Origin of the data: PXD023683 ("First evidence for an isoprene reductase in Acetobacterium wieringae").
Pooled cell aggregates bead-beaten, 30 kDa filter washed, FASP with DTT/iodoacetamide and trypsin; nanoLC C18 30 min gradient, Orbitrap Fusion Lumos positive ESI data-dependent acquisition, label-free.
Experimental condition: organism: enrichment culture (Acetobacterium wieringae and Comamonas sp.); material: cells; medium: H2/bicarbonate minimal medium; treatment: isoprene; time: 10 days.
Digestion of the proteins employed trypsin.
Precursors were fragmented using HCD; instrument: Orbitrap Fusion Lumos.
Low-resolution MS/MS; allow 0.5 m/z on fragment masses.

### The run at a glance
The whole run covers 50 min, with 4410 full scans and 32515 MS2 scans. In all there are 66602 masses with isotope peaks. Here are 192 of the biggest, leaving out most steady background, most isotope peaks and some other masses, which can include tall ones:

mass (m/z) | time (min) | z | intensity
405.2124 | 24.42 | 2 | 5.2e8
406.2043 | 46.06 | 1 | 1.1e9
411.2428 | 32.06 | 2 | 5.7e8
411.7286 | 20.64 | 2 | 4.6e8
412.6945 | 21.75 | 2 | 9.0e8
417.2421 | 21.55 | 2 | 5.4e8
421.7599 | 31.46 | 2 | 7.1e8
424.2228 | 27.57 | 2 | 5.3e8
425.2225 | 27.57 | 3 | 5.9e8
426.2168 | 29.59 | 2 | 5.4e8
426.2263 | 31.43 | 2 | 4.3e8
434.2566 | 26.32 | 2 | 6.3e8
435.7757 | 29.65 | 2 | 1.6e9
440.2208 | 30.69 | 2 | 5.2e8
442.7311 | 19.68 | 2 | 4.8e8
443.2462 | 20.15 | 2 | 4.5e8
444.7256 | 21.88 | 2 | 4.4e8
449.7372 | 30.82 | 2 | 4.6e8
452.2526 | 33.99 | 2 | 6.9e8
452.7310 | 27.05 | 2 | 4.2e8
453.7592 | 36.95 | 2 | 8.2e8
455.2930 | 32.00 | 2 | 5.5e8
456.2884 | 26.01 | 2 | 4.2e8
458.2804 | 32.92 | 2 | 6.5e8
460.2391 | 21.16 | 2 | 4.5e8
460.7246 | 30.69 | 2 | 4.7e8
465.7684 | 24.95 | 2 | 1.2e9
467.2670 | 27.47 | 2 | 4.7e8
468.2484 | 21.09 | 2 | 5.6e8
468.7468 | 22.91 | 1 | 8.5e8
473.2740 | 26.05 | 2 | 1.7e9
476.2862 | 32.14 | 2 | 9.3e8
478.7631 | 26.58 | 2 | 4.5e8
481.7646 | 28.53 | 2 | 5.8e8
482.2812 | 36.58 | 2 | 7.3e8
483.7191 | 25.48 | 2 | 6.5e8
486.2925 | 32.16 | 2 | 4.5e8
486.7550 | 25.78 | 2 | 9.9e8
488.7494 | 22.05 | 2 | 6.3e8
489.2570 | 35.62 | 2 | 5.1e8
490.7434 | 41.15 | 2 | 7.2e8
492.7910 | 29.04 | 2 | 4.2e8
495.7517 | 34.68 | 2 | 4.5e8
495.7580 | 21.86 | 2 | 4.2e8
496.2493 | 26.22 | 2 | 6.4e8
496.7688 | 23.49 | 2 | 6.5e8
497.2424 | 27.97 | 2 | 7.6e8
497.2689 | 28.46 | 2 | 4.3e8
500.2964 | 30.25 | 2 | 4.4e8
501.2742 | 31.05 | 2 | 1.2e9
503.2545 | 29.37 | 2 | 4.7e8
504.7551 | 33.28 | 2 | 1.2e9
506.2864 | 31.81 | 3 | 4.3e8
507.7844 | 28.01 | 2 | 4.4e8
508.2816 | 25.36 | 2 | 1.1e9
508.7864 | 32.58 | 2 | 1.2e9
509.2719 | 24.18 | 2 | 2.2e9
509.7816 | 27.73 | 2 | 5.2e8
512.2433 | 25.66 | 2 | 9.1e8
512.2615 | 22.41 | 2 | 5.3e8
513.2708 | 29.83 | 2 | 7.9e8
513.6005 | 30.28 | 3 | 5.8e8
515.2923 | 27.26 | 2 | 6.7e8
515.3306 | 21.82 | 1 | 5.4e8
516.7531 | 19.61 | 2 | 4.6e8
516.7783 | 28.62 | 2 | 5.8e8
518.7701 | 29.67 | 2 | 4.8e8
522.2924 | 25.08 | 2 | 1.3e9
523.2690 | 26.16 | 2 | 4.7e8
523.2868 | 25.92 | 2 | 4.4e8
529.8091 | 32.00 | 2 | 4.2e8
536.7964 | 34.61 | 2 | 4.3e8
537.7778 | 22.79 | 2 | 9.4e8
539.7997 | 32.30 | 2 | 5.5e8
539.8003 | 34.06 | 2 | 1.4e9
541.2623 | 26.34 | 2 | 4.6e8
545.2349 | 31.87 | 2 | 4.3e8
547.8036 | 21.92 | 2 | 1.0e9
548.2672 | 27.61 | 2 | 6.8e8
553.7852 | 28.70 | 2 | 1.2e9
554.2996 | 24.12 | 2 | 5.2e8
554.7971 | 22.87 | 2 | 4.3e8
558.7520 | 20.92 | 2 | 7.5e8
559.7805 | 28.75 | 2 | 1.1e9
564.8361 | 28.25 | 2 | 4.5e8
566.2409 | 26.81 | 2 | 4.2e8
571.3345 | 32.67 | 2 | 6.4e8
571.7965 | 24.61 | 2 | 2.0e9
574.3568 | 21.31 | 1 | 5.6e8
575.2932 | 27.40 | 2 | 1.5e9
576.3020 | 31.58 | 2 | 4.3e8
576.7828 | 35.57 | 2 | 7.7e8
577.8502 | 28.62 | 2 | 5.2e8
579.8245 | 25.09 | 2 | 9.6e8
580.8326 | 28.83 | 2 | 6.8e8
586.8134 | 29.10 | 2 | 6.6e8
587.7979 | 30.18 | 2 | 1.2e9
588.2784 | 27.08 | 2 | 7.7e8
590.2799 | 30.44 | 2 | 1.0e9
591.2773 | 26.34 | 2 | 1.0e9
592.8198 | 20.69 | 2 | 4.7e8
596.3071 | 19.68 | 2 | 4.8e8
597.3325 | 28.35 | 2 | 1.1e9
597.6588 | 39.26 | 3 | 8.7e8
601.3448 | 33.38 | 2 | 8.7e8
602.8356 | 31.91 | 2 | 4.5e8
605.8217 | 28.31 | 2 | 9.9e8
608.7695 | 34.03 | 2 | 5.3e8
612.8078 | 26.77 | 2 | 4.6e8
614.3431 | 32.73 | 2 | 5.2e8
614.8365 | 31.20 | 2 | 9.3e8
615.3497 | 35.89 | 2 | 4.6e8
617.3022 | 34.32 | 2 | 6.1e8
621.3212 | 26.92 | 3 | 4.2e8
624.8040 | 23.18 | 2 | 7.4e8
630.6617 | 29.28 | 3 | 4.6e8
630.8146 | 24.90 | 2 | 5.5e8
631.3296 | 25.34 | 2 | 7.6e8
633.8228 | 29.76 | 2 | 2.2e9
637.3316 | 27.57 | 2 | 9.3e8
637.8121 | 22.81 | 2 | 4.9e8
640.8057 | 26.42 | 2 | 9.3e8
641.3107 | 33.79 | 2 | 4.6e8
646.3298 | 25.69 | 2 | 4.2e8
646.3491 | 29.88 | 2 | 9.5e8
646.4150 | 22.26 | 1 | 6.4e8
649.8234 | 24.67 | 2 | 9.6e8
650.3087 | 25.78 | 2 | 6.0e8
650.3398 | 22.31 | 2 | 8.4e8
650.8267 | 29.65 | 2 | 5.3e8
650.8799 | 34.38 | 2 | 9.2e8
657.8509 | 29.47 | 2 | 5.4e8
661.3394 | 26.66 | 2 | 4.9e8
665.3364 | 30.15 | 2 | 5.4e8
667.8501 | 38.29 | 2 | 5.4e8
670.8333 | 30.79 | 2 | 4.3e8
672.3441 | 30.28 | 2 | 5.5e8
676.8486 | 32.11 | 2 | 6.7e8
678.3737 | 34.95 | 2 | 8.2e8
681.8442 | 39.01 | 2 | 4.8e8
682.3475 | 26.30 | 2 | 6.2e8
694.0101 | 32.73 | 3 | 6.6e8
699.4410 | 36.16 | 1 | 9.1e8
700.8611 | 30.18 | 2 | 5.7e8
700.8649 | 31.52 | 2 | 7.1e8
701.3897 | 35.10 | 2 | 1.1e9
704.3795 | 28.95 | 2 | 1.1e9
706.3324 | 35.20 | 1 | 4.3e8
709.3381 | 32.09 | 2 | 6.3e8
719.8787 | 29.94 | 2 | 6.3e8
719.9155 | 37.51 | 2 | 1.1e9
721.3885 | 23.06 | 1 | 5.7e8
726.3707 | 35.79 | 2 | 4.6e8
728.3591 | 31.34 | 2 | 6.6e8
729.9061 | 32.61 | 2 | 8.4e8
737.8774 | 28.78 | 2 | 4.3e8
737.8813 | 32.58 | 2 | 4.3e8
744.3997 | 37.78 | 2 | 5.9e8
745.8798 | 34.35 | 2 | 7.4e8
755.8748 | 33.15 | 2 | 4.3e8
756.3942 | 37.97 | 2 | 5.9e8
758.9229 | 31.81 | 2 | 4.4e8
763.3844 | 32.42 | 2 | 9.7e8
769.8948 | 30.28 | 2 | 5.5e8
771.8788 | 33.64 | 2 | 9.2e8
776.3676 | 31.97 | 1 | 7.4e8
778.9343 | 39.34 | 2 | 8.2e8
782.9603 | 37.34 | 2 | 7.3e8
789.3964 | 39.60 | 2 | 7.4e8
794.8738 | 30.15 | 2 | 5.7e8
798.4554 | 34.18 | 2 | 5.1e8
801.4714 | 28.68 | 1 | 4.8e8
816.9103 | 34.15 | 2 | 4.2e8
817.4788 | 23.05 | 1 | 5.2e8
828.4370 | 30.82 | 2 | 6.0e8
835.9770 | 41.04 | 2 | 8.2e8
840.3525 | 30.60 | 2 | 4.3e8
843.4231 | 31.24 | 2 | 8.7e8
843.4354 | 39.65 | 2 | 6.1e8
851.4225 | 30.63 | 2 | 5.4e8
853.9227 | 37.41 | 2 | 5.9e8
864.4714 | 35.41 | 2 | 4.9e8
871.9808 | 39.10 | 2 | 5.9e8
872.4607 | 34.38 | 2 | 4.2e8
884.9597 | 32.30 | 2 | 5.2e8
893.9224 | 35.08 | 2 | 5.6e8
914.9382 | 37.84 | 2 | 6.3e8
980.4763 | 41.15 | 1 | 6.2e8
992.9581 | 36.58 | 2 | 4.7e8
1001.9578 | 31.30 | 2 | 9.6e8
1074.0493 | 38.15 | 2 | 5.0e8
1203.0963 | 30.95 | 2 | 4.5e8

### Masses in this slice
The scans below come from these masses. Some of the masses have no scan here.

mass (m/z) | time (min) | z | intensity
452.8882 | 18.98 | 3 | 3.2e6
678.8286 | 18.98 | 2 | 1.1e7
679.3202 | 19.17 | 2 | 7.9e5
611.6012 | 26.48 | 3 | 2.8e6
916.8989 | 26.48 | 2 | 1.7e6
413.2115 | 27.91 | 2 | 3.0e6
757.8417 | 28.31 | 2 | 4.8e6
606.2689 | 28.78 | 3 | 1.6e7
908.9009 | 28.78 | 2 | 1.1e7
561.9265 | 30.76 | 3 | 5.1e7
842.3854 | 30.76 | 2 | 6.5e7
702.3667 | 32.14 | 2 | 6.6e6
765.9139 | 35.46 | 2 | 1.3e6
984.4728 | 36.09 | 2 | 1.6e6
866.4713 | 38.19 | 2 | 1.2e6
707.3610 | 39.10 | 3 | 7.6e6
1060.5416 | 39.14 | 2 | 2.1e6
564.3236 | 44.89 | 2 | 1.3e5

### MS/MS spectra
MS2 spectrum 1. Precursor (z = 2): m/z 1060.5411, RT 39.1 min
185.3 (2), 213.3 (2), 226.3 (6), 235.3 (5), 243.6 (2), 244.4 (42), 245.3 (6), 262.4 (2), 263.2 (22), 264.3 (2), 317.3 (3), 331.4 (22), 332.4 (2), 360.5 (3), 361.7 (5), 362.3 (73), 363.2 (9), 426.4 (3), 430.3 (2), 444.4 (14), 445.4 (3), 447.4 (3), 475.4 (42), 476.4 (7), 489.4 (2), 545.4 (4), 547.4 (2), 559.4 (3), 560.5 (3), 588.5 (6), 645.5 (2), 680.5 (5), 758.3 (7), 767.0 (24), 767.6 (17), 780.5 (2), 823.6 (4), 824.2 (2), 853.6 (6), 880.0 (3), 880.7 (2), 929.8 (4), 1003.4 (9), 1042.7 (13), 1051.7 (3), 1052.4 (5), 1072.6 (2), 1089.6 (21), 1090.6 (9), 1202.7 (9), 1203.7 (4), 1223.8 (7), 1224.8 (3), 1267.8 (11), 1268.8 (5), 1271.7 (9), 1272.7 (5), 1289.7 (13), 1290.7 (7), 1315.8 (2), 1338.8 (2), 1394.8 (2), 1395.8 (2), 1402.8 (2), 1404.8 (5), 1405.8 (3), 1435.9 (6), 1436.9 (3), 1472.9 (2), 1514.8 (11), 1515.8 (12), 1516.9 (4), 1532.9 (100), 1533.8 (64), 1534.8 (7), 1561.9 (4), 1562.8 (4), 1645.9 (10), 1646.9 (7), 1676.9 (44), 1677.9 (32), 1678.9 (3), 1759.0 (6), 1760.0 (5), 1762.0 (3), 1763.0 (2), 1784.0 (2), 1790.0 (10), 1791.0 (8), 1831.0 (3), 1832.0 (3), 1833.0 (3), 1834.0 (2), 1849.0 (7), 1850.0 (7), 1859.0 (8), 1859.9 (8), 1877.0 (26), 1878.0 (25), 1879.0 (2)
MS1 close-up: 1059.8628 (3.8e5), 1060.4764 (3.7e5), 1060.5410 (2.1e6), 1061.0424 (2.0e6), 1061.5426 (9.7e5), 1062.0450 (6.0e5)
Top candidate: DFVLIPPDRVDYMDISPK
Est. probability: 0.99
Annotated peaks: y2+ 244.4 | y3+ 331.4 | y4+ 444.4 | y5+ 559.4 | y7+ 853.6 | y10+ 1223.8 | y11+ 1338.8 | y12+ 1435.9 | y13+ 1532.9 | y13++ 767.0 | y14+ 1645.9 | y14++ 823.6 | y15+ 1759.0 | y16++ 929.8 | y17++ 1003.4 | b2+ 263.2 | b3+ 362.3 | b4+ 475.4 | b5+ 588.5 | b11+ 1267.8 | b13+ 1561.9 | b14+ 1676.9 | b15+ 1790.0 | b16+ 1877.0 | y2-H2O+ 226.3 | y4-H2O+ 426.4 | y13-H2O+ 1514.8 | y13-NH3+ 1515.8 | b16-H2O+ 1859.0 | a2+ 235.3 | a4+ 447.4 | a12+ 1402.8 | a15+ 1762.0 | a16+ 1849.0 | precursor-H2O++ 1051.7 | b3+ M+1 363.2 | y4+ M+1 445.4 | b4+ M+1 476.4 | y10+ M+1 1224.8 | b11+ M+1 1268.8 | y12+ M+1 1436.9 | y13-NH3+ M+1 1516.9 | y13+ M+1 1533.8 | b13+ M+1 1562.8 | y14+ M+1 1646.9 | b14+ M+1 1677.9 | y15+ M+1 1760.0 | b15+ M+1 1791.0 | b16+ M+1 1878.0

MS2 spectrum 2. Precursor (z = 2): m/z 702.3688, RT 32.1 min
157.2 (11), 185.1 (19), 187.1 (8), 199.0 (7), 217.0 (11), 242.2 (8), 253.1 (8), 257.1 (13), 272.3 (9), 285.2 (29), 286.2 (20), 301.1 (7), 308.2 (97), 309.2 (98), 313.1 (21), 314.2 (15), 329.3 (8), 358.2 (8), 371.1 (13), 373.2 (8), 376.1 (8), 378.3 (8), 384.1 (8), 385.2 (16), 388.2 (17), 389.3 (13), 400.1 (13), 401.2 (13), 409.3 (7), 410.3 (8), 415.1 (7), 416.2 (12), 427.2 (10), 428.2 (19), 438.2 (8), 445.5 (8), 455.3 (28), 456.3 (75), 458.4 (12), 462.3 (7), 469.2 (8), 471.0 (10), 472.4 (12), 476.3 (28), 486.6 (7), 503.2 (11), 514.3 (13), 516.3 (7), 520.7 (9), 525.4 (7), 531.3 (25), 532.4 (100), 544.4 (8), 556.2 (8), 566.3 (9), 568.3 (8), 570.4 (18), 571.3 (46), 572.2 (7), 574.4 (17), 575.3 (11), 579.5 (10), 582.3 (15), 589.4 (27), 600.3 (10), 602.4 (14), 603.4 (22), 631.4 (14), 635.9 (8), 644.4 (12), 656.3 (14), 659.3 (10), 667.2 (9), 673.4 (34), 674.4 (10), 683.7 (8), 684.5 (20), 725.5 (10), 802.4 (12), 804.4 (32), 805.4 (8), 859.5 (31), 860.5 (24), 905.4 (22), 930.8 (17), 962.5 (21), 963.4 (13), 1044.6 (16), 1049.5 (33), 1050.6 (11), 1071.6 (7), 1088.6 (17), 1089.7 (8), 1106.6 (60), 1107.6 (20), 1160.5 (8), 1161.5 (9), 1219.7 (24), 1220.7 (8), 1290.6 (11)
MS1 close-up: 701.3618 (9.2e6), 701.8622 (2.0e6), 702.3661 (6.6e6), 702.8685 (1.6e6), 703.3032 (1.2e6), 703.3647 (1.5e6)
Top candidate: IALGSGTMVADVNR
Est. probability: 0.99
Annotated peaks: y3+ 388.2 | y4+ 503.2 | y5+ 574.4 | y6+ 673.4 | y7+ 804.4 | y8+ 905.4 | y9+ 962.5 | y10+ 1049.5 | y10++ 525.4 | y11+ 1106.6 | y12+ 1219.7 | y13+ 1290.6 | b2+ 185.1 | b7+ 600.3 | y10-H2O++ 516.3 | y11-H2O+ 1088.6 | b7-H2O+ 582.3 | a2+ or y1-H2O+ 157.2 | y6+ M+1 674.4 | y7+ M+1 805.4 | y9+ M+1 963.4 | y10+ M+1 1050.6 | y11-H2O+ M+1 1089.7 | y11+ M+1 1107.6 | y12+ M+1 1220.7

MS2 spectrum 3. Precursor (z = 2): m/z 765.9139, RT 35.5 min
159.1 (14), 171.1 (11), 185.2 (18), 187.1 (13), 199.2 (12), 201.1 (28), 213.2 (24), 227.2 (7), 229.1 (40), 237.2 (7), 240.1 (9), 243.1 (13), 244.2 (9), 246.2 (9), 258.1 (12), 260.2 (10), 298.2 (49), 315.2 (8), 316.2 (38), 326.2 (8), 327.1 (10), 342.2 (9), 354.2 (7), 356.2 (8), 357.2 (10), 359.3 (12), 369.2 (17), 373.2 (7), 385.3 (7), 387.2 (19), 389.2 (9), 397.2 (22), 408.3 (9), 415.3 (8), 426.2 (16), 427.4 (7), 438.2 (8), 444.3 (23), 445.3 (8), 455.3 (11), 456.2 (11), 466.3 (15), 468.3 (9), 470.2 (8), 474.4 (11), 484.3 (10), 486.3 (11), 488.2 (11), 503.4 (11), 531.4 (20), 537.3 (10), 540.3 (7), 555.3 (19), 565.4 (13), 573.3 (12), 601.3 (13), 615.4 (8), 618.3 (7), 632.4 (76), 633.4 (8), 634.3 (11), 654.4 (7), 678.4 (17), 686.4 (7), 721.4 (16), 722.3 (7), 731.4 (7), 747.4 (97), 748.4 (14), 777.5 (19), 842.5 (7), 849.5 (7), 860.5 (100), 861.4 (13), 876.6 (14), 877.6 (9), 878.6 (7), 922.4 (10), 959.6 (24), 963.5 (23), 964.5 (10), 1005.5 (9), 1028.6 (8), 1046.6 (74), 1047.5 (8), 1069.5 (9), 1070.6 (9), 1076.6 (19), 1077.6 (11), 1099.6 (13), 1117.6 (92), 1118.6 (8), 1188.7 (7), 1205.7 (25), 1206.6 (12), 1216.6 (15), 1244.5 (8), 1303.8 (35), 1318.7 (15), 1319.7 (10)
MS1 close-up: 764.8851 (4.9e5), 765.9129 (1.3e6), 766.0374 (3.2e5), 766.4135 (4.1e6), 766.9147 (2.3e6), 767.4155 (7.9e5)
Top candidate: VLIELNQSMNEIK
Est. probability: 0.90
Annotated peaks: y2+ 260.2 | y3+ 389.2 | y4+ 503.4 | y5+ 634.3 | y6+ 721.4 | y7+ 849.5 | y8+ 963.5 | y9+ 1076.6 | y10+ 1205.7 | y11+ 1318.7 | b2+ 213.2 | b3+ 326.2 | b4+ 455.3 | b9+ 1028.6 | y4-NH3+ 486.3 | y10-NH3+ 1188.7 | b4-NH3+ 438.2 | a2+ 185.2 | a3+ 298.2 | a5+ 540.3 | a6+ 654.4 | y6+ M+1 722.3 | y8+ M+1 964.5 | y9+ M+1 1077.6 | y10+ M+1 1206.6 | y11+ M+1 1319.7

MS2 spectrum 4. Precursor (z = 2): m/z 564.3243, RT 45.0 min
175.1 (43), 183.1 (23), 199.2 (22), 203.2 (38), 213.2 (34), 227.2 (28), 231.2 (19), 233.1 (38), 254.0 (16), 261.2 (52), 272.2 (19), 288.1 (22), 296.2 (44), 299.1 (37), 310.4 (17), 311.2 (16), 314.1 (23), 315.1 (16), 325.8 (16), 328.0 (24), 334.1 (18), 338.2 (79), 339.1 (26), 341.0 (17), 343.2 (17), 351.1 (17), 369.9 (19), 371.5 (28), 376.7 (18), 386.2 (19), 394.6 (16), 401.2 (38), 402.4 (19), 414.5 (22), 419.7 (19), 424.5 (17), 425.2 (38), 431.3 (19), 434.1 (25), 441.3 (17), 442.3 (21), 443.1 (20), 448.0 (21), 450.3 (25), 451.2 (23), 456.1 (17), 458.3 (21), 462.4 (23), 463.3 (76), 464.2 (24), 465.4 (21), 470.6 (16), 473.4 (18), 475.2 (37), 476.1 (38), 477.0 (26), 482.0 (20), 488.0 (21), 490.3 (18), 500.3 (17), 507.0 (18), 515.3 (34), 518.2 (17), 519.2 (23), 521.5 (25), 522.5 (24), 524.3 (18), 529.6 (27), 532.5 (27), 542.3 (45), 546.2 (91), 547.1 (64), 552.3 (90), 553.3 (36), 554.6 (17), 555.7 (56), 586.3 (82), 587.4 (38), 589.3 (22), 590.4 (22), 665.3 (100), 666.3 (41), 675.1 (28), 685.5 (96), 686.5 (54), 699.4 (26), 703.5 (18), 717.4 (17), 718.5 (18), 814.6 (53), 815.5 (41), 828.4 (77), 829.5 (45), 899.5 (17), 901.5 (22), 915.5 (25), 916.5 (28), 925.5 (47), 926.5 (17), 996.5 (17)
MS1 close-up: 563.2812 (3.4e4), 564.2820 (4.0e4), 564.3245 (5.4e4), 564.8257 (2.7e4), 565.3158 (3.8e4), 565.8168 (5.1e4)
Top candidate: PETTLANLIR
Est. probability: 0.90
Annotated peaks: y1+ 175.1 | y2+ 288.1 | y3+ 401.2 | y4+ 515.3 | y5+ 586.3 | y6+ 699.4 | y8+ 901.5 | b2+ 227.2 | b3+ 328.0 | b5+ 542.3 | a2+ 199.2 | precursor-H2O++ 555.7 | y5+ M+1 587.4

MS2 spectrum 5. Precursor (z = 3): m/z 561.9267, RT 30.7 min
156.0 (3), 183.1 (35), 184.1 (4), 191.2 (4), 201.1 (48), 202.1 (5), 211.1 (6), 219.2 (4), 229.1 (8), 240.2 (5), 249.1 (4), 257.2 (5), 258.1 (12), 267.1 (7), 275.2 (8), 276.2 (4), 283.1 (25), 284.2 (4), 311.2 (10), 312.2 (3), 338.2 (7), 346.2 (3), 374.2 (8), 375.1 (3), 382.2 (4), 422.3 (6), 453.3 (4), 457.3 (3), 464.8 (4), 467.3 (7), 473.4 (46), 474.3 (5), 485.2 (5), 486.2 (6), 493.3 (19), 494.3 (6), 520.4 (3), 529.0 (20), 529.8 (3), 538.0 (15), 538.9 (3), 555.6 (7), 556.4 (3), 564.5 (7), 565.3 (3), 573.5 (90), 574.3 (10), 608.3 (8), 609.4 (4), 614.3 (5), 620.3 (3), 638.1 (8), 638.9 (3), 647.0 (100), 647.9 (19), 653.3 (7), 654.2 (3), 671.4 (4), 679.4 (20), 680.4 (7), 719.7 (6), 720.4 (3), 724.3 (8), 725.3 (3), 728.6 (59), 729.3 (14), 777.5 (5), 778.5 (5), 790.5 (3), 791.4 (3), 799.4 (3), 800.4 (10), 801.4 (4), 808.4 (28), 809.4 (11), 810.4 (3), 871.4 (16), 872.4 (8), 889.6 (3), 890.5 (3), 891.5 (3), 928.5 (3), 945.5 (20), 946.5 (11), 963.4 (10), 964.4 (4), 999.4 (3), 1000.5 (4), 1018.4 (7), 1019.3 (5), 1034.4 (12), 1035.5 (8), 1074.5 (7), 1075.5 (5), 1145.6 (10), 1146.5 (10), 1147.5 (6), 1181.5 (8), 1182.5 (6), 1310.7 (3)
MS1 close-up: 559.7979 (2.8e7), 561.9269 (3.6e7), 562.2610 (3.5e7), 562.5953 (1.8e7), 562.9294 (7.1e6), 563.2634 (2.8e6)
Top candidate: EVYFAEHEADAFQK
Est. probability: 0.99
Annotated peaks: y2+ 275.2 | y3+ 422.3 | y4+ 493.3 | y5+ 608.3 | y6+ 679.4 | y7+ 808.4 | y8+ 945.5 | y8++ 473.4 | y9+ 1074.5 | y9++ 538.0 | y10+ 1145.6 | y10++ 573.5 | y11++ 647.0 | y12++ 728.6 | b2+ 229.1 | y2-H2O+ 257.2 | y2-NH3+ 258.1 | y7-H2O+ 790.5 | y9-H2O++ 529.0 | y11-H2O++ 638.1 | b2-H2O+ 211.1 | b3-H2O+ 374.2 | a2+ 201.1 | y4+ M+1 494.3 | y5+ M+1 609.4 | y6+ M+1 680.4 | y7+ M+1 809.4 | y8+ M+1 946.5 | y9+ M+1 1075.5

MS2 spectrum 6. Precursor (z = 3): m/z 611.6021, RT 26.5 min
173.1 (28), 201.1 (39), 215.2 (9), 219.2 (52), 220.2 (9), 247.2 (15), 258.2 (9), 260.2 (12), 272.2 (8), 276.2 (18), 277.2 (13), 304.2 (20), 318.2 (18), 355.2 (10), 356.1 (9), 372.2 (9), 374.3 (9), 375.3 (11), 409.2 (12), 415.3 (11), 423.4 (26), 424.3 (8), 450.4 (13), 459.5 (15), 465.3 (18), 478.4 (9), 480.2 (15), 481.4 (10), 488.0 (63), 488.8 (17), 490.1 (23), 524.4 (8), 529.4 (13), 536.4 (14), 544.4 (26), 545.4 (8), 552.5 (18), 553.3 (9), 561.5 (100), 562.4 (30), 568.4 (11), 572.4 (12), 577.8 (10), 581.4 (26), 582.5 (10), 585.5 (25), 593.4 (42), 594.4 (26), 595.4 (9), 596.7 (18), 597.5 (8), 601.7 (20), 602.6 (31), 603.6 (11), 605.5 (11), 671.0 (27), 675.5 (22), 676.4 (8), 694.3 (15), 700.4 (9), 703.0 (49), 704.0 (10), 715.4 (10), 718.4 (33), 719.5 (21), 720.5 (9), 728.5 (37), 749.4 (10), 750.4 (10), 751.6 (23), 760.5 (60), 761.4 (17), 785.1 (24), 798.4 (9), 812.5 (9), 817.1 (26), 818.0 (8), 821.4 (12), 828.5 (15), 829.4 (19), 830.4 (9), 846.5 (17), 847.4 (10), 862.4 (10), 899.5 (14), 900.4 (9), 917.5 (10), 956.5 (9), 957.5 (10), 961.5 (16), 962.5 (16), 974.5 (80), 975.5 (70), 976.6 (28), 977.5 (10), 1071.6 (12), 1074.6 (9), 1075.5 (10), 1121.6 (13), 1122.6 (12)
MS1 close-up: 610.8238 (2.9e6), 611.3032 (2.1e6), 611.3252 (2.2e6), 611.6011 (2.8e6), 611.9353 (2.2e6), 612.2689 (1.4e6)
Top candidate: AEIDGEM(+15.99)GDSHMGLQAR
Est. probability: 0.99
Annotated peaks: y3+ 374.3 | y5+ 544.4 | y6+ 675.5 | y7+ 812.5 | y8+ 899.5 | y8++ 450.4 | y10+ 1071.6 | y10++ 536.4 | y13++ 703.0 | y14++ 760.5 | y15++ 817.1 | b2+ 201.1 | a2+ 173.1 | y5+ M+1 545.4 | y6+ M+1 676.4 | y8+ M+1 900.4

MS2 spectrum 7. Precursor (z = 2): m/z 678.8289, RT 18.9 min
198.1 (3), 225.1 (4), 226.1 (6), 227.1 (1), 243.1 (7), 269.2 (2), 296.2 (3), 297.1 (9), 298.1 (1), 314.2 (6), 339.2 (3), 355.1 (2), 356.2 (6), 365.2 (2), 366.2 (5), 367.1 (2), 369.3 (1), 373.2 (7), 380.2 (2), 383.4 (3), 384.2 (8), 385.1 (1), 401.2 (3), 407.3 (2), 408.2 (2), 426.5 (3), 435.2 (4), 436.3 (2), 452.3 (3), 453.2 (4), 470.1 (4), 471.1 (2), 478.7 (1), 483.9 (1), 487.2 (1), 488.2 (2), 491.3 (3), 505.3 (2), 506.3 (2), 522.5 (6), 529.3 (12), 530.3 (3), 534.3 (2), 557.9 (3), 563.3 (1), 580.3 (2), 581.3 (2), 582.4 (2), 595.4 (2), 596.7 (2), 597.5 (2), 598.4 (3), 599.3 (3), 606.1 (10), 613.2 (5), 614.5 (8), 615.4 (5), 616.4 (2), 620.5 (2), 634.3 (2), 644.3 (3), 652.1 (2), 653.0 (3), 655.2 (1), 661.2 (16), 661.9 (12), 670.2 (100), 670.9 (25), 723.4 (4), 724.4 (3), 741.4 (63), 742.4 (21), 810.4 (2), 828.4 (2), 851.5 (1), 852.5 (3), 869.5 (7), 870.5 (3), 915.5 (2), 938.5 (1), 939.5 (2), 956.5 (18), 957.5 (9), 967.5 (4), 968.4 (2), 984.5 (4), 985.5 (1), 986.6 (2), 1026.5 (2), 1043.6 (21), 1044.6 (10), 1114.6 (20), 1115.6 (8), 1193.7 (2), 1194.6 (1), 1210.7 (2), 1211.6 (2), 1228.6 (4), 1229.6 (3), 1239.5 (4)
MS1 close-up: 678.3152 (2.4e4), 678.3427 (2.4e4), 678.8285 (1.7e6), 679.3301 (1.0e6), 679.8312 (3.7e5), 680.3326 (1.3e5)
Top candidate: QNASSQPDRPEK
Est. probability: 0.99
Annotated peaks: y4+ 529.3 | y5+ 644.3 | y6+ 741.4 | y7+ 869.5 | y8+ 956.5 | y9+ 1043.6 | y10+ 1114.6 | y10++ 557.9 | y11+ 1228.6 | b2+ 243.1 | b3+ 314.2 | b4+ 401.2 | b5+ 488.2 | b8+ 828.4 | b9+ 984.5 | y3-NH3+ 356.2 | y6-H2O+ 723.4 | y7-NH3+ 852.5 | y9-NH3+ 1026.5 | y11-NH3+ 1211.6 | b2-H2O+ 225.1 | b2-NH3+ 226.1 | b3-H2O+ 296.2 | b3-NH3+ 297.1 | b4-NH3+ 384.2 | b5-H2O+ 470.1 | b6-H2O+ 598.4 | b9-NH3+ 967.5 | b11++ or y11-H2O++ 606.1 | precursor-H2O++ 670.2 | b4-NH3+ M+1 385.1 | y4+ M+1 530.3 | y6+ M+1 742.4 | y7+ M+1 870.5 | y8+ M+1 957.5 | b9-NH3+ M+1 968.4 | b9+ M+1 985.5 | y9+ M+1 1044.6 | y10+ M+1 1115.6 | y11+ M+1 1229.6

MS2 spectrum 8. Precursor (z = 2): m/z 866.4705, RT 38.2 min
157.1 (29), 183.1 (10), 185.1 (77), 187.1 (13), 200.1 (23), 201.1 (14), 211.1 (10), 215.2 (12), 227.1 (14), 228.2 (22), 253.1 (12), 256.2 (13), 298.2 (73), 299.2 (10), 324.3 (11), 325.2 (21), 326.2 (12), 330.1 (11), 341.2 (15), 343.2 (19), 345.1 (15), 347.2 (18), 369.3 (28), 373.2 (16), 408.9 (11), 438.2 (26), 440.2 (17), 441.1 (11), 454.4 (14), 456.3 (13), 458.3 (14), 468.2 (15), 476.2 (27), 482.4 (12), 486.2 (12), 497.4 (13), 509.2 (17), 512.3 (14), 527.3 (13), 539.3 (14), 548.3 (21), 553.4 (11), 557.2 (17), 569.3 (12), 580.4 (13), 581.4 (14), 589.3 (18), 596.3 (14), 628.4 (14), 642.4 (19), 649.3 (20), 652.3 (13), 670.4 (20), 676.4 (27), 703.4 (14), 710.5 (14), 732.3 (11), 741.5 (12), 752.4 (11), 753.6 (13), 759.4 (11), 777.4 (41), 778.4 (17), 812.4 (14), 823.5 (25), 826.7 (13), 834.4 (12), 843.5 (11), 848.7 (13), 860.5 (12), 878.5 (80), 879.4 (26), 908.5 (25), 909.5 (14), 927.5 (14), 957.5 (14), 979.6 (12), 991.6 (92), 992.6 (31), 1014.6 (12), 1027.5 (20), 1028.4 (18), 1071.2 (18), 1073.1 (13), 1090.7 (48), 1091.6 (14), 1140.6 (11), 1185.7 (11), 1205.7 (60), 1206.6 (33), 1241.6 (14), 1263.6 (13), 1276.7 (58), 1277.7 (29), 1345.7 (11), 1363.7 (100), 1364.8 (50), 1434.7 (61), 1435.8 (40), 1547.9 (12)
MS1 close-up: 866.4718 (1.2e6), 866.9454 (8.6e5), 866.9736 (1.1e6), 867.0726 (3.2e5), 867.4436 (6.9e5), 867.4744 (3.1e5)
Top candidate: ALLASADVLTTSLEAEK
Est. probability: 0.99
Annotated peaks: y3+ 347.2 | y4+ 476.2 | y5+ 589.3 | y6+ 676.4 | y7+ 777.4 | y8+ 878.5 | y9+ 991.6 | y10+ 1090.7 | y11+ 1205.7 | y12+ 1276.7 | y13+ 1363.7 | y14+ 1434.7 | y15+ 1547.9 | b2+ 185.1 | b3+ 298.2 | b4+ 369.3 | b5+ 456.3 | b6+ 527.3 | b7+ 642.4 | b8+ 741.5 | y4-H2O+ 458.3 | y7-H2O+ 759.4 | y13-H2O+ 1345.7 | b5-H2O+ 438.2 | b6-H2O+ 509.2 | a2+ 157.1 | a4+ 341.2 | y7+ M+1 778.4 | y8+ M+1 879.4 | y9+ M+1 992.6 | y10+ M+1 1091.6 | y11+ M+1 1206.6 | y12+ M+1 1277.7 | y13+ M+1 1364.8 | y14+ M+1 1435.8

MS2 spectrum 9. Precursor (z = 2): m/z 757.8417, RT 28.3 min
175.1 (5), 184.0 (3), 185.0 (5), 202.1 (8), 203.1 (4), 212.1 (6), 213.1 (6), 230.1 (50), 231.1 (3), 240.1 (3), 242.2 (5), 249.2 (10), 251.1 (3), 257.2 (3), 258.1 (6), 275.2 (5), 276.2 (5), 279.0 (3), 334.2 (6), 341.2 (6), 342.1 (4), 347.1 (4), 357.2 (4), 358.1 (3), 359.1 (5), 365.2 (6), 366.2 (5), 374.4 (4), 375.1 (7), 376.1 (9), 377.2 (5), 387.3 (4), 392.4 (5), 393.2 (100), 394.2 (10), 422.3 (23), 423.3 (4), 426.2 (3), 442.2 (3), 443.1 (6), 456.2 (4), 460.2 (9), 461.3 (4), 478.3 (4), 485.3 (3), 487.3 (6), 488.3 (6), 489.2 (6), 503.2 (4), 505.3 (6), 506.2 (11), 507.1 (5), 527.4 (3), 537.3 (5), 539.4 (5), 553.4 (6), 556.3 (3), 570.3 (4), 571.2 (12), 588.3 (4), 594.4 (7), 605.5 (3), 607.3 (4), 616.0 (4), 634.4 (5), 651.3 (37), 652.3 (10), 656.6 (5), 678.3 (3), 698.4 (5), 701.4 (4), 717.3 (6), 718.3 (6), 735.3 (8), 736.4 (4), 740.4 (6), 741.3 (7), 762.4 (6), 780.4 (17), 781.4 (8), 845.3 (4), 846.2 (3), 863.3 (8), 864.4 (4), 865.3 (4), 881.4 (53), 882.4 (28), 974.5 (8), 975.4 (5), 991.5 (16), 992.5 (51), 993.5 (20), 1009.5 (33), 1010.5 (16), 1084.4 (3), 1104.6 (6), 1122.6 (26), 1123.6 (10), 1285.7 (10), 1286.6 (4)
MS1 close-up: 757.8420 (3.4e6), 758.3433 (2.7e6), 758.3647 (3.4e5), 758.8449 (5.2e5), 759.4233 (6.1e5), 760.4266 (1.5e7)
Top candidate: NDYIQTEGGDFQK
Est. probability: 0.99
Annotated peaks: y2+ 275.2 | y3+ 422.3 | y4+ 537.3 | y5+ 594.4 | y6+ 651.3 | y7+ 780.4 | y8+ 881.4 | y9+ 1009.5 | y10+ 1122.6 | y11+ 1285.7 | b2+ 230.1 | b3+ 393.2 | b4+ 506.2 | b6+ 735.3 | y2-H2O+ 257.2 | y2-NH3+ 258.1 | y7-H2O+ 762.4 | y8-H2O+ 863.3 | y9-H2O+ 991.5 | y9-NH3+ 992.5 | y10-H2O+ 1104.6 | b2-H2O+ 212.1 | b3-H2O+ 375.1 | b3-NH3+ 376.1 | b4-H2O+ 488.3 | b4-NH3+ 489.2 | b6-H2O+ 717.3 | b6-NH3+ 718.3 | a2+ 202.1 | a3+ 365.2 | a4+ 478.3 | b3+ M+1 394.2 | y3+ M+1 423.3 | b4+ M+1 507.1 | y6+ M+1 652.3 | b6+ M+1 736.4 | y7+ M+1 781.4 | y8+ M+1 882.4 | y9-NH3+ M+1 993.5 | y9+ M+1 1010.5 | y10+ M+1 1123.6 | y11+ M+1 1286.6

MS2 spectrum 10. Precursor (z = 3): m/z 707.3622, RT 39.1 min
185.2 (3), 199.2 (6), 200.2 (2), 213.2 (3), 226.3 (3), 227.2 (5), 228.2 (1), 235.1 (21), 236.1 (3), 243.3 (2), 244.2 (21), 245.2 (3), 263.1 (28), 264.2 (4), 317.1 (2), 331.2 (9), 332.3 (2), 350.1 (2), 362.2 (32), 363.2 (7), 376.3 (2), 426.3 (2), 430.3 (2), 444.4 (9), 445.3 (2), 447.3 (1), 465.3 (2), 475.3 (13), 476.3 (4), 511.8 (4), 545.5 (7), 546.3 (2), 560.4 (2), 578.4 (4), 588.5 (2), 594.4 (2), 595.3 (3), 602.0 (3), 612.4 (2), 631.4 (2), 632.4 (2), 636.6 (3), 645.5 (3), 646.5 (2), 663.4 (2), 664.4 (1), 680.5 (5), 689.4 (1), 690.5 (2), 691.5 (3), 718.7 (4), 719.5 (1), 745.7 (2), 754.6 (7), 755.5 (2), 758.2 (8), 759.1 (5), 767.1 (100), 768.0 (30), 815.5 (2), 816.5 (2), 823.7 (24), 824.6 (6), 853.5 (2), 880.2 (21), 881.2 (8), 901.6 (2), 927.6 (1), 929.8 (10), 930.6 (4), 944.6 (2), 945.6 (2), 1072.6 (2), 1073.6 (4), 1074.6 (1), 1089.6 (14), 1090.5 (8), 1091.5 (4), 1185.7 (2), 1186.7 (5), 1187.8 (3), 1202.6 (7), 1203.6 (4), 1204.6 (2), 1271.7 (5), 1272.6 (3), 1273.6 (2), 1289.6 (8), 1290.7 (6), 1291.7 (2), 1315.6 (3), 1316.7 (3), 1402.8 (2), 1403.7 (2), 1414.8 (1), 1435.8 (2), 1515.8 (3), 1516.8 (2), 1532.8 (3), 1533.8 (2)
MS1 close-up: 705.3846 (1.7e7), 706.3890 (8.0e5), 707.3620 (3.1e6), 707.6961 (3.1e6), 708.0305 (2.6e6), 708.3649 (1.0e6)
The same neutral mass as scan 1, in a different charge state and at about the same time. Recurring here: scan 1's y3+, y4+, y7+, y12+, y13+, y13++, y14++ and y16++.
Top candidate: DFVLIPPDRVDYMDISPK
Est. probability: 0.99
Annotated peaks: y2+ 244.2 | y3+ 331.2 | y4+ 444.4 | y6+ 690.5 | y7+ 853.5 | y12+ 1435.8 | y13+ 1532.8 | y13++ 767.1 | y14++ 823.7 | y15++ 880.2 | y16++ 929.8 | b2+ 263.1 | b3+ 362.2 | b4+ 475.3 | b5+ 588.5 | y2-H2O+ 226.3 | y2-NH3+ 227.2 | y4-H2O+ 426.3 | a2+ 235.1 | y13-H2O++ or y13-NH3++ 758.2 | b3+ M+1 363.2 | y4+ M+1 445.3 | b4+ M+1 476.3 | y13+ M+1 1533.8

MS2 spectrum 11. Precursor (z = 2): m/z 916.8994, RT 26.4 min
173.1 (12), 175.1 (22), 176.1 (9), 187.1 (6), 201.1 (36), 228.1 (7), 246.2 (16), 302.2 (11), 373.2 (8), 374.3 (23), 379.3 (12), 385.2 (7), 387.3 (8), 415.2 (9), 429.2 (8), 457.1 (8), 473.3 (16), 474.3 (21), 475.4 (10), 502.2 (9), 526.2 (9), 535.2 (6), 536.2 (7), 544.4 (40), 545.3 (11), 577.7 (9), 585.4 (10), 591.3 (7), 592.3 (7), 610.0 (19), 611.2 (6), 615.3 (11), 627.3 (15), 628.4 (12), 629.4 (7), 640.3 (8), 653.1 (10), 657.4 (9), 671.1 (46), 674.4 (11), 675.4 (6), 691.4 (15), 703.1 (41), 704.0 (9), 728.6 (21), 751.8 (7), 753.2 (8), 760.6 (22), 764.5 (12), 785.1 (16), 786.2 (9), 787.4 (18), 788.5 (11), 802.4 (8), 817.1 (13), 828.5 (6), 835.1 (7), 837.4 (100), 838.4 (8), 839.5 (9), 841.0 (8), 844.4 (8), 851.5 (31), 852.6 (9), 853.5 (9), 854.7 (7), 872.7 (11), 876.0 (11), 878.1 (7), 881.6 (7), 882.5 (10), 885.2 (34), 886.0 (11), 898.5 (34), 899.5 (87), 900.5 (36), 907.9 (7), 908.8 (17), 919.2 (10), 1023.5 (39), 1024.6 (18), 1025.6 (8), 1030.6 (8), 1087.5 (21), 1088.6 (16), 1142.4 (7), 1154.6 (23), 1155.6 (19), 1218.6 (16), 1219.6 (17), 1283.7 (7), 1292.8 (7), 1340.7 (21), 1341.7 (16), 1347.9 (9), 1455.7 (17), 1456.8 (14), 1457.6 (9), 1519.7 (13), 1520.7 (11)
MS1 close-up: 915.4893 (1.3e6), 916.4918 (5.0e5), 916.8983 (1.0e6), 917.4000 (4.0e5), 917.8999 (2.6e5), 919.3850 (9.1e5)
Same neutral mass as scan 6, in a different charge state and at about the same time. A modification may sit on another residue here, which would move the fragments between the two sites. Recurring here: that scan's b2+, y3+, y5+, y13++, y14++ and y15++.
Top candidate: AEIDGEMGDSHM(+15.99)GLQAR
Est. probability: 0.90
Could also be: AEIDGEM(+15.99)GDSHMGLQAR (prob. 0.10)
Annotated peaks for the leading candidate: y1+ 175.1 | y2+ 246.2 | y3+ 374.3 | y5+ 544.4 | y6+ 691.4 | y7+ 828.5 | y9+ 1030.6 | y10+ 1087.5 | y11+ 1218.6 | y11++ 610.0 | y13++ 703.1 | y14+ 1519.7 | y14++ 760.6 | y15++ 817.1 | y16++ 881.6 | b2+ 201.1 | b4+ 429.2 | b6+ 615.3 | b11+ 1142.4 | y2-H2O+ 228.1 | y5-H2O+ 526.2 | y10-H2O++ 535.2 | a2+ 173.1 | y12++ or y6-NH3+ 674.4 | precursor-H2O++ 907.9 | y5+ M+1 545.3 | y10+ M+1 1088.6 | y14+ M+1 1520.7

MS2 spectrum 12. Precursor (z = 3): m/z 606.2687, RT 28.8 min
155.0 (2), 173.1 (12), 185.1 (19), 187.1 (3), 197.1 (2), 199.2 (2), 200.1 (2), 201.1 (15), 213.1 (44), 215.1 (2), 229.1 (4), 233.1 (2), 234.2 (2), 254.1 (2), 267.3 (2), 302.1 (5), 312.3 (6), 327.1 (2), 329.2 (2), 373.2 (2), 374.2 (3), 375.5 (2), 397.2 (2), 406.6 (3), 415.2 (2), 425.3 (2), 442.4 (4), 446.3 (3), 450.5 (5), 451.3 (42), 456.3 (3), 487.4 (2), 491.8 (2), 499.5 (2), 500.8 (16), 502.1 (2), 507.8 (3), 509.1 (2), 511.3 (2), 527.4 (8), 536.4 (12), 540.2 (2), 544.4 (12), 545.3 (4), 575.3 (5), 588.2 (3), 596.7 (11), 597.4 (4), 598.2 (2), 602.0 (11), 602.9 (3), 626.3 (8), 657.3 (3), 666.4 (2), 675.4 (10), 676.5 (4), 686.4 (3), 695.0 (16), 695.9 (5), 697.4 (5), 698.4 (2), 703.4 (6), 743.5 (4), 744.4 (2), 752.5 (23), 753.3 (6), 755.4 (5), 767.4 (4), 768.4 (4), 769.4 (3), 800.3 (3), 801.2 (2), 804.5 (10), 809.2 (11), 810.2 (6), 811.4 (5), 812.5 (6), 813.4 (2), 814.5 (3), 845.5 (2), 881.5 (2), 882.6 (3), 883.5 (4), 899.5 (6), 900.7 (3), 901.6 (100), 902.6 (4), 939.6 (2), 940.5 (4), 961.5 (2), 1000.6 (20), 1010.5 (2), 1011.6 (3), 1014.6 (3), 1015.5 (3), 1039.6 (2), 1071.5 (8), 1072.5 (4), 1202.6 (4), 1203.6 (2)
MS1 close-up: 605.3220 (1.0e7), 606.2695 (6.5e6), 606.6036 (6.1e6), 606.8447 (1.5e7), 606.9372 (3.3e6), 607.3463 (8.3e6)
Against scan 11, the neutral mass is about 16.00 Da lighter. The peaks in common include that scan's b2+, y3+ and y5+. Shifted by that mass: scan 11's y6+ to 675.4, y7+ to 812.5, y9+ to 1014.6, y10+ to 1071.5, y11+ to 1202.6.
Top candidate: AEIDGEMGDSHMGLQAR
Est. probability: 0.99
Annotated peaks: y3+ 374.2 | y4+ 487.4 | y5+ 544.4 | y6+ 675.4 | y7+ 812.5 | y8+ 899.5 | y9+ 1014.6 | y9++ 507.8 | y10+ 1071.5 | y10++ 536.4 | y11+ 1202.6 | y11++ 602.0 | y13++ 695.0 | y14++ 752.5 | y15++ 809.2 | b2+ 201.1 | y2-NH3+ 229.1 | a2+ 173.1 | y5-NH3+ or y10-H2O++ 527.4 | y5+ M+1 545.3 | y6+ M+1 676.5 | y7+ M+1 813.4 | y8+ M+1 900.7 | y10+ M+1 1072.5 | y11+ M+1 1203.6

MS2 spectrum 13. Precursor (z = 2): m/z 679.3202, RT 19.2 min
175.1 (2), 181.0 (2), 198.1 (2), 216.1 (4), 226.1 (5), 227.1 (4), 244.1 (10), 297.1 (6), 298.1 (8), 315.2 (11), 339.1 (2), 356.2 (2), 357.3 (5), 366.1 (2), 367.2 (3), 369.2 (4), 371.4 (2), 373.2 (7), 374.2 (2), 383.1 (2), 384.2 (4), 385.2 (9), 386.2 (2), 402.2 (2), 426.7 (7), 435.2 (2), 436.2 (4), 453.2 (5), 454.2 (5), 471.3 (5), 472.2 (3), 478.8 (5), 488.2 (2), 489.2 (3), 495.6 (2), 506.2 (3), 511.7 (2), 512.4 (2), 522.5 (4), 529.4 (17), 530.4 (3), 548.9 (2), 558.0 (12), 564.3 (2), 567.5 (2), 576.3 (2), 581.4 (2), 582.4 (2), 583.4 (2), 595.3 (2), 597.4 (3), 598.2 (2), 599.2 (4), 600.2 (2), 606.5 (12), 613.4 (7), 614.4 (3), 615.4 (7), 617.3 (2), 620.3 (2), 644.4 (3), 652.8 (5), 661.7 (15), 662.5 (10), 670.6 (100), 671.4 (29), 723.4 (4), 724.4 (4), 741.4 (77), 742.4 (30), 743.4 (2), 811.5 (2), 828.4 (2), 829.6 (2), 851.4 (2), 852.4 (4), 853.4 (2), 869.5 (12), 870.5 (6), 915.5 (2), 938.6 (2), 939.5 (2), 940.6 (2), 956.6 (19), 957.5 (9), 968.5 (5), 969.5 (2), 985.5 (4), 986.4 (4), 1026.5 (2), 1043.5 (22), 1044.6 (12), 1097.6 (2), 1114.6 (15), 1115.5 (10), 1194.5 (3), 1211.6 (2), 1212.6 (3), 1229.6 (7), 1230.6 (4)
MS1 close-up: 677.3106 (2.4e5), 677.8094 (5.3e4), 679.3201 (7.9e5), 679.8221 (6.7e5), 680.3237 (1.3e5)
Relative to scan 7, the neutral mass is about 0.98 Da heavier. Recurring here: that scan's y4+, y5+, y6+, y7+, y8+, y9+, y10+ and y10++.
Top candidate: QN(+0.98)ASSQPDRPEK
Est. probability: 0.98
Annotated peaks: y3+ 373.2 | y4+ 529.4 | y5+ 644.4 | y6+ 741.4 | y7+ 869.5 | y8+ 956.6 | y8++ 478.8 | y9+ 1043.5 | y10+ 1114.6 | y10++ 558.0 | y11+ 1229.6 | y11++ 615.4 | b2+ 244.1 | b3+ 315.2 | b5+ 489.2 | b6+ 617.3 | b9+ 985.5 | y6-H2O+ 723.4 | y7-NH3+ 852.4 | y8-NH3+ 939.5 | y11-NH3+ 1212.6 | b2-H2O+ 226.1 | b3-H2O+ 297.1 | b3-NH3+ 298.1 | b4-H2O+ 384.2 | b4-NH3+ 385.2 | b5-H2O+ 471.3 | b6-H2O+ 599.2 | b9-NH3+ 968.5 | b11-NH3+ 1194.5 | a2+ 216.1 | b11++ or y11-H2O++ 606.5 | precursor-H2O++ 670.6 | b4-NH3+ M+1 386.2 | y4+ M+1 530.4 | y6+ M+1 742.4 | y7-NH3+ M+1 853.4 | y7+ M+1 870.5 | y8-NH3+ M+1 940.6 | y8+ M+1 957.5 | b9-NH3+ M+1 969.5 | y9+ M+1 1044.6 | y10+ M+1 1115.5 | y11+ M+1 1230.6

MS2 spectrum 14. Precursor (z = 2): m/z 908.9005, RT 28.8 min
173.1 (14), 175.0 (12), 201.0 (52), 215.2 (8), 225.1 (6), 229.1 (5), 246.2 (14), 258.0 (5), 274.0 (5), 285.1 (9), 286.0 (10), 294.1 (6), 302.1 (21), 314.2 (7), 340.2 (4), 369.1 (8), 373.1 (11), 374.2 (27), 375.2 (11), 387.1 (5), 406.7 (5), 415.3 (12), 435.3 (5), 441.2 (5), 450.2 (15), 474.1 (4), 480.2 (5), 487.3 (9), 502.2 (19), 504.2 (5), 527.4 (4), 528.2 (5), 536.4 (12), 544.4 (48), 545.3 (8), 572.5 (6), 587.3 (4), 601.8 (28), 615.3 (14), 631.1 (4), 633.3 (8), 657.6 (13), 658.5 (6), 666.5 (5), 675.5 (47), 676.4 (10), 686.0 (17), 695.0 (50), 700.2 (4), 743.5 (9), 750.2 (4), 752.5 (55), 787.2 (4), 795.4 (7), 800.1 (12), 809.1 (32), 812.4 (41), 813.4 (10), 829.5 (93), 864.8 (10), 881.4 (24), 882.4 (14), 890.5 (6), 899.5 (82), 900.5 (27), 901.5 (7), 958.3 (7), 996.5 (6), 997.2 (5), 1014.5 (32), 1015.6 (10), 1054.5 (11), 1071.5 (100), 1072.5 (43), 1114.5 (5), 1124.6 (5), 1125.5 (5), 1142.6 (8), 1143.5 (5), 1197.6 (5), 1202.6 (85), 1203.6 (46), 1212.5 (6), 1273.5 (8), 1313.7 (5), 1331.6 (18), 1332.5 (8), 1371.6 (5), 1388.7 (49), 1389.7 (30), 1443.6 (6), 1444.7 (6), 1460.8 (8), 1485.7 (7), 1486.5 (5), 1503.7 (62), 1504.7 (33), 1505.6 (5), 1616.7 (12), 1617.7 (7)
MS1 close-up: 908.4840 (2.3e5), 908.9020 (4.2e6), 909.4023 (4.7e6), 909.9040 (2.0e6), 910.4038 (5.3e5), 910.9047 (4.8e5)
Same neutral mass as scan 12, in a different charge state and at about the same time. Shared peaks include that scan's y9+, y10+, y10++, y11+, y11++, y13++, y14++ and y15++.
Top candidate: AEIDGEMGDSHMGLQAR
Est. probability: 0.99
Annotated peaks: y1+ 175.0 | y2+ 246.2 | y3+ 374.2 | y4+ 487.3 | y5+ 544.4 | y6+ 675.5 | y7+ 812.4 | y8+ 899.5 | y8++ 450.2 | y9+ 1014.5 | y10+ 1071.5 | y10++ 536.4 | y11+ 1202.6 | y11++ 601.8 | y12+ 1331.6 | y12++ 666.5 | y13+ 1388.7 | y13++ 695.0 | y14+ 1503.7 | y14++ 752.5 | y15+ 1616.7 | y15++ 809.1 | b2+ 201.0 | b3+ 314.2 | b6+ 615.3 | b11+ 1142.6 | b12+ 1273.5 | b14+ 1443.6 | y2-NH3+ 229.1 | y7-NH3+ 795.4 | y8-H2O+ 881.4 | y9-H2O+ 996.5 | y10-NH3+ 1054.5 | y12-H2O+ 1313.7 | y13-NH3+ 1371.6 | y13-H2O++ 686.0 | y14-H2O+ 1485.7 | y14-H2O++ 743.5 | y15-H2O++ 800.1 | b11-H2O+ 1124.6 | b11-NH3+ 1125.5 | a2+ 173.1 | a6+ 587.3 | a11+ 1114.5 | y5+ M+1 545.3 | y6+ M+1 676.4 | y7+ M+1 813.4 | y8-H2O+ M+1 882.4 | y8+ M+1 900.5 | y9+ M+1 1015.6 | y10+ M+1 1072.5 | b11+ M+1 1143.5 | y11+ M+1 1203.6 | y12+ M+1 1332.5 | y13+ M+1 1389.7 | b14+ M+1 1444.7 | y14-H2O+ M+1 1486.5 | y14+ M+1 1504.7 | y15+ M+1 1617.7

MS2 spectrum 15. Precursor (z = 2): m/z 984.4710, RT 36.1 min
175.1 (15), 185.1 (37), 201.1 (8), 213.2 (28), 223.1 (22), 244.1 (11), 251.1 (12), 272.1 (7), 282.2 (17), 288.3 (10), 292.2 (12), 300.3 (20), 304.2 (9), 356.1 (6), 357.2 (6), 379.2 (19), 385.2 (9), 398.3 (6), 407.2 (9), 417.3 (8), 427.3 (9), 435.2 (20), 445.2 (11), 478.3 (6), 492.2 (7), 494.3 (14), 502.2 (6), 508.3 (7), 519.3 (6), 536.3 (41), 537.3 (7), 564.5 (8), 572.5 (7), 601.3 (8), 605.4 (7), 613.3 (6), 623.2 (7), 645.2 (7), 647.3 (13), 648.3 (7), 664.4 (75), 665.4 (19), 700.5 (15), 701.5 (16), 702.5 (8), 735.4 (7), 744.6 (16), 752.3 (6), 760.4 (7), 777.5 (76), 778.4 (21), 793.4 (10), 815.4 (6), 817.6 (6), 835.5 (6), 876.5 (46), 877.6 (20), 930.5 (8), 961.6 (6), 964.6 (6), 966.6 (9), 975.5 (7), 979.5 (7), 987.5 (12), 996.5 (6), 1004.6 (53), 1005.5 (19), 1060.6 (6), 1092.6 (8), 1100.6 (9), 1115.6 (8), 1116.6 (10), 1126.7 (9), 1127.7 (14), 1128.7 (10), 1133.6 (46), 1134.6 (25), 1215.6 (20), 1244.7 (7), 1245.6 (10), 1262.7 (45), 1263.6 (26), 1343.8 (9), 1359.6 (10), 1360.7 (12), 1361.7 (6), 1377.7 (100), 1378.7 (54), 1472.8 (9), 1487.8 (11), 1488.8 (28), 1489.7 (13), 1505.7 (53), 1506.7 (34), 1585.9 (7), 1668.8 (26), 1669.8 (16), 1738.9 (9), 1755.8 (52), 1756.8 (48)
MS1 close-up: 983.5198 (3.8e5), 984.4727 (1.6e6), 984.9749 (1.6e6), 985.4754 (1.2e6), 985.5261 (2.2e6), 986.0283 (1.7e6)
Top candidate: VISYQDEEQVIQTMER
Est. probability: 0.99
Annotated peaks: y1+ 175.1 | y2+ 304.2 | y3+ 435.2 | y4+ 536.3 | y5+ 664.4 | y6+ 777.5 | y7+ 876.5 | y8+ 1004.6 | y9+ 1133.6 | y10+ 1262.7 | y11+ 1377.7 | y12+ 1505.7 | y13+ 1668.8 | y14+ 1755.8 | b2+ 213.2 | b3+ 300.3 | b7+ 835.5 | b8+ 964.6 | b9+ 1092.6 | y3-H2O+ 417.3 | y4-NH3+ 519.3 | y5-NH3+ 647.3 | y6-NH3+ 760.4 | y8-NH3+ 987.5 | y9-H2O+ 1115.6 | y9-NH3+ 1116.6 | y10-H2O+ 1244.7 | y10-NH3+ 1245.6 | y11-H2O+ 1359.6 | y11-NH3+ 1360.7 | y12-H2O+ 1487.8 | y12-NH3+ 1488.8 | y14-NH3+ 1738.9 | b3-H2O+ 282.2 | b4-H2O+ 445.2 | b7-H2O+ 817.6 | a2+ 185.1 | a3+ 272.1 | precursor-H2O++ 975.5 | y4+ M+1 537.3 | y5-NH3+ M+1 648.3 | y5+ M+1 665.4 | y6+ M+1 778.4 | y7+ M+1 877.6 | y8+ M+1 1005.5 | y9+ M+1 1134.6 | y10+ M+1 1263.6 | y11-NH3+ M+1 1361.7 | y11+ M+1 1378.7 | y12-NH3+ M+1 1489.7 | y12+ M+1 1506.7 | y13+ M+1 1669.8 | y14+ M+1 1756.8

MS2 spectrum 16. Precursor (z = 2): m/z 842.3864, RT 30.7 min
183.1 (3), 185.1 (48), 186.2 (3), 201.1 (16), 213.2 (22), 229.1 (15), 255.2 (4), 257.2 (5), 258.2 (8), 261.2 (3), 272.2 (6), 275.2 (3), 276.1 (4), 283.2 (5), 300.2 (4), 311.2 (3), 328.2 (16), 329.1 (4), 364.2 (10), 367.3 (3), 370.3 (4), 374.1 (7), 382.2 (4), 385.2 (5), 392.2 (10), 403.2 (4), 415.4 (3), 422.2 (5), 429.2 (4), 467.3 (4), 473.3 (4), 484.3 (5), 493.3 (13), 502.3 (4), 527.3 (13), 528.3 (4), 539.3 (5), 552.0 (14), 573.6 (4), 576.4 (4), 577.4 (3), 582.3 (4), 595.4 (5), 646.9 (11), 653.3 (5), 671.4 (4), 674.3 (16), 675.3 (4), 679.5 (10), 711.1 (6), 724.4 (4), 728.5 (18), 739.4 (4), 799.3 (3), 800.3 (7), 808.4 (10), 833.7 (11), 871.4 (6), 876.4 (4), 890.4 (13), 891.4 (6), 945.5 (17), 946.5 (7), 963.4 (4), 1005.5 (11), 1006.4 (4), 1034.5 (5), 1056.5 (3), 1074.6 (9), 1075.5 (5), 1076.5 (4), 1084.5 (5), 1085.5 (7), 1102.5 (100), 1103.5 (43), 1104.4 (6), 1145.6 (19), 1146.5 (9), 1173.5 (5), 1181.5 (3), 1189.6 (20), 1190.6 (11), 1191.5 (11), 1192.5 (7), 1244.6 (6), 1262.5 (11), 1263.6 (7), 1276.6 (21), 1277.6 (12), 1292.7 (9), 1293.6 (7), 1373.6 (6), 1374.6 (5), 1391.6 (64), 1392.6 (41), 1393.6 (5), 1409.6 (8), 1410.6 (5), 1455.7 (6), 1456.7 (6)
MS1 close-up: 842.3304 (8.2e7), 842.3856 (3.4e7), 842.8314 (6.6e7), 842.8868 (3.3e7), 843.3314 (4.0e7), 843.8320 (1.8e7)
Same neutral mass as scan 5, in a different charge state and at about the same time. The peaks in common include scan 5's y6+, y7+, y8+, y8++, y9+, y10+, y11++ and y12++.
Top candidate: EVYFAEHEADAFQK
Est. probability: 0.99
Annotated peaks: y2+ 275.2 | y3+ 422.2 | y4+ 493.3 | y6+ 679.5 | y7+ 808.4 | y8+ 945.5 | y8++ 473.3 | y9+ 1074.6 | y10+ 1145.6 | y11+ 1292.7 | y11++ 646.9 | y12+ 1455.7 | y12++ 728.5 | b2+ 229.1 | b3+ 392.2 | b4+ 539.3 | b6+ 739.4 | b7+ 876.4 | b8+ 1005.5 | b9+ 1076.5 | b10+ 1191.5 | b11+ 1262.5 | b12+ 1409.6 | y2-H2O+ 257.2 | y2-NH3+ 258.2 | y9-H2O+ 1056.5 | b3-H2O+ 374.1 | b10-H2O+ 1173.5 | b11-H2O+ 1244.6 | b12-H2O+ 1391.6 | a2+ 201.1 | a3+ 364.2 | a5+ 582.3 | precursor-H2O++ 833.7 | y8+ M+1 946.5 | b8+ M+1 1006.4 | y9+ M+1 1075.5 | y10+ M+1 1146.5 | b10+ M+1 1192.5 | b11+ M+1 1263.6 | y11+ M+1 1293.6 | b12-H2O+ M+1 1392.6 | b12+ M+1 1410.6 | y12+ M+1 1456.7

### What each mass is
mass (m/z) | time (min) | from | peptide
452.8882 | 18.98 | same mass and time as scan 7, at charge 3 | QNASSQPDRPEK
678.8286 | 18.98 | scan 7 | QNASSQPDRPEK
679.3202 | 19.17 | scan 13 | QN(+0.98)ASSQPDRPEK
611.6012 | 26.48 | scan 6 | AEIDGEM(+15.99)GDSHMGLQAR
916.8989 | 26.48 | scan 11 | AEIDGEMGDSHM(+15.99)GLQAR (site uncertain)
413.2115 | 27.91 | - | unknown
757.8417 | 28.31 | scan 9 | NDYIQTEGGDFQK
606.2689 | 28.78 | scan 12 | AEIDGEMGDSHMGLQAR
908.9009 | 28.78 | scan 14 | AEIDGEMGDSHMGLQAR
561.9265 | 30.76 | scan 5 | EVYFAEHEADAFQK
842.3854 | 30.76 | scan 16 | EVYFAEHEADAFQK
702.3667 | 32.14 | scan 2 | IALGSGTMVADVNR
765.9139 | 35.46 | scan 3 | VLIELNQSMNEIK
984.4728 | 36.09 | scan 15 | VISYQDEEQVIQTMER
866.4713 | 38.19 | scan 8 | ALLASADVLTTSLEAEK
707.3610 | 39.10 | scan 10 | DFVLIPPDRVDYMDISPK
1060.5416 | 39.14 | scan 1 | DFVLIPPDRVDYMDISPK
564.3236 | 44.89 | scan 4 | PETTLANLIR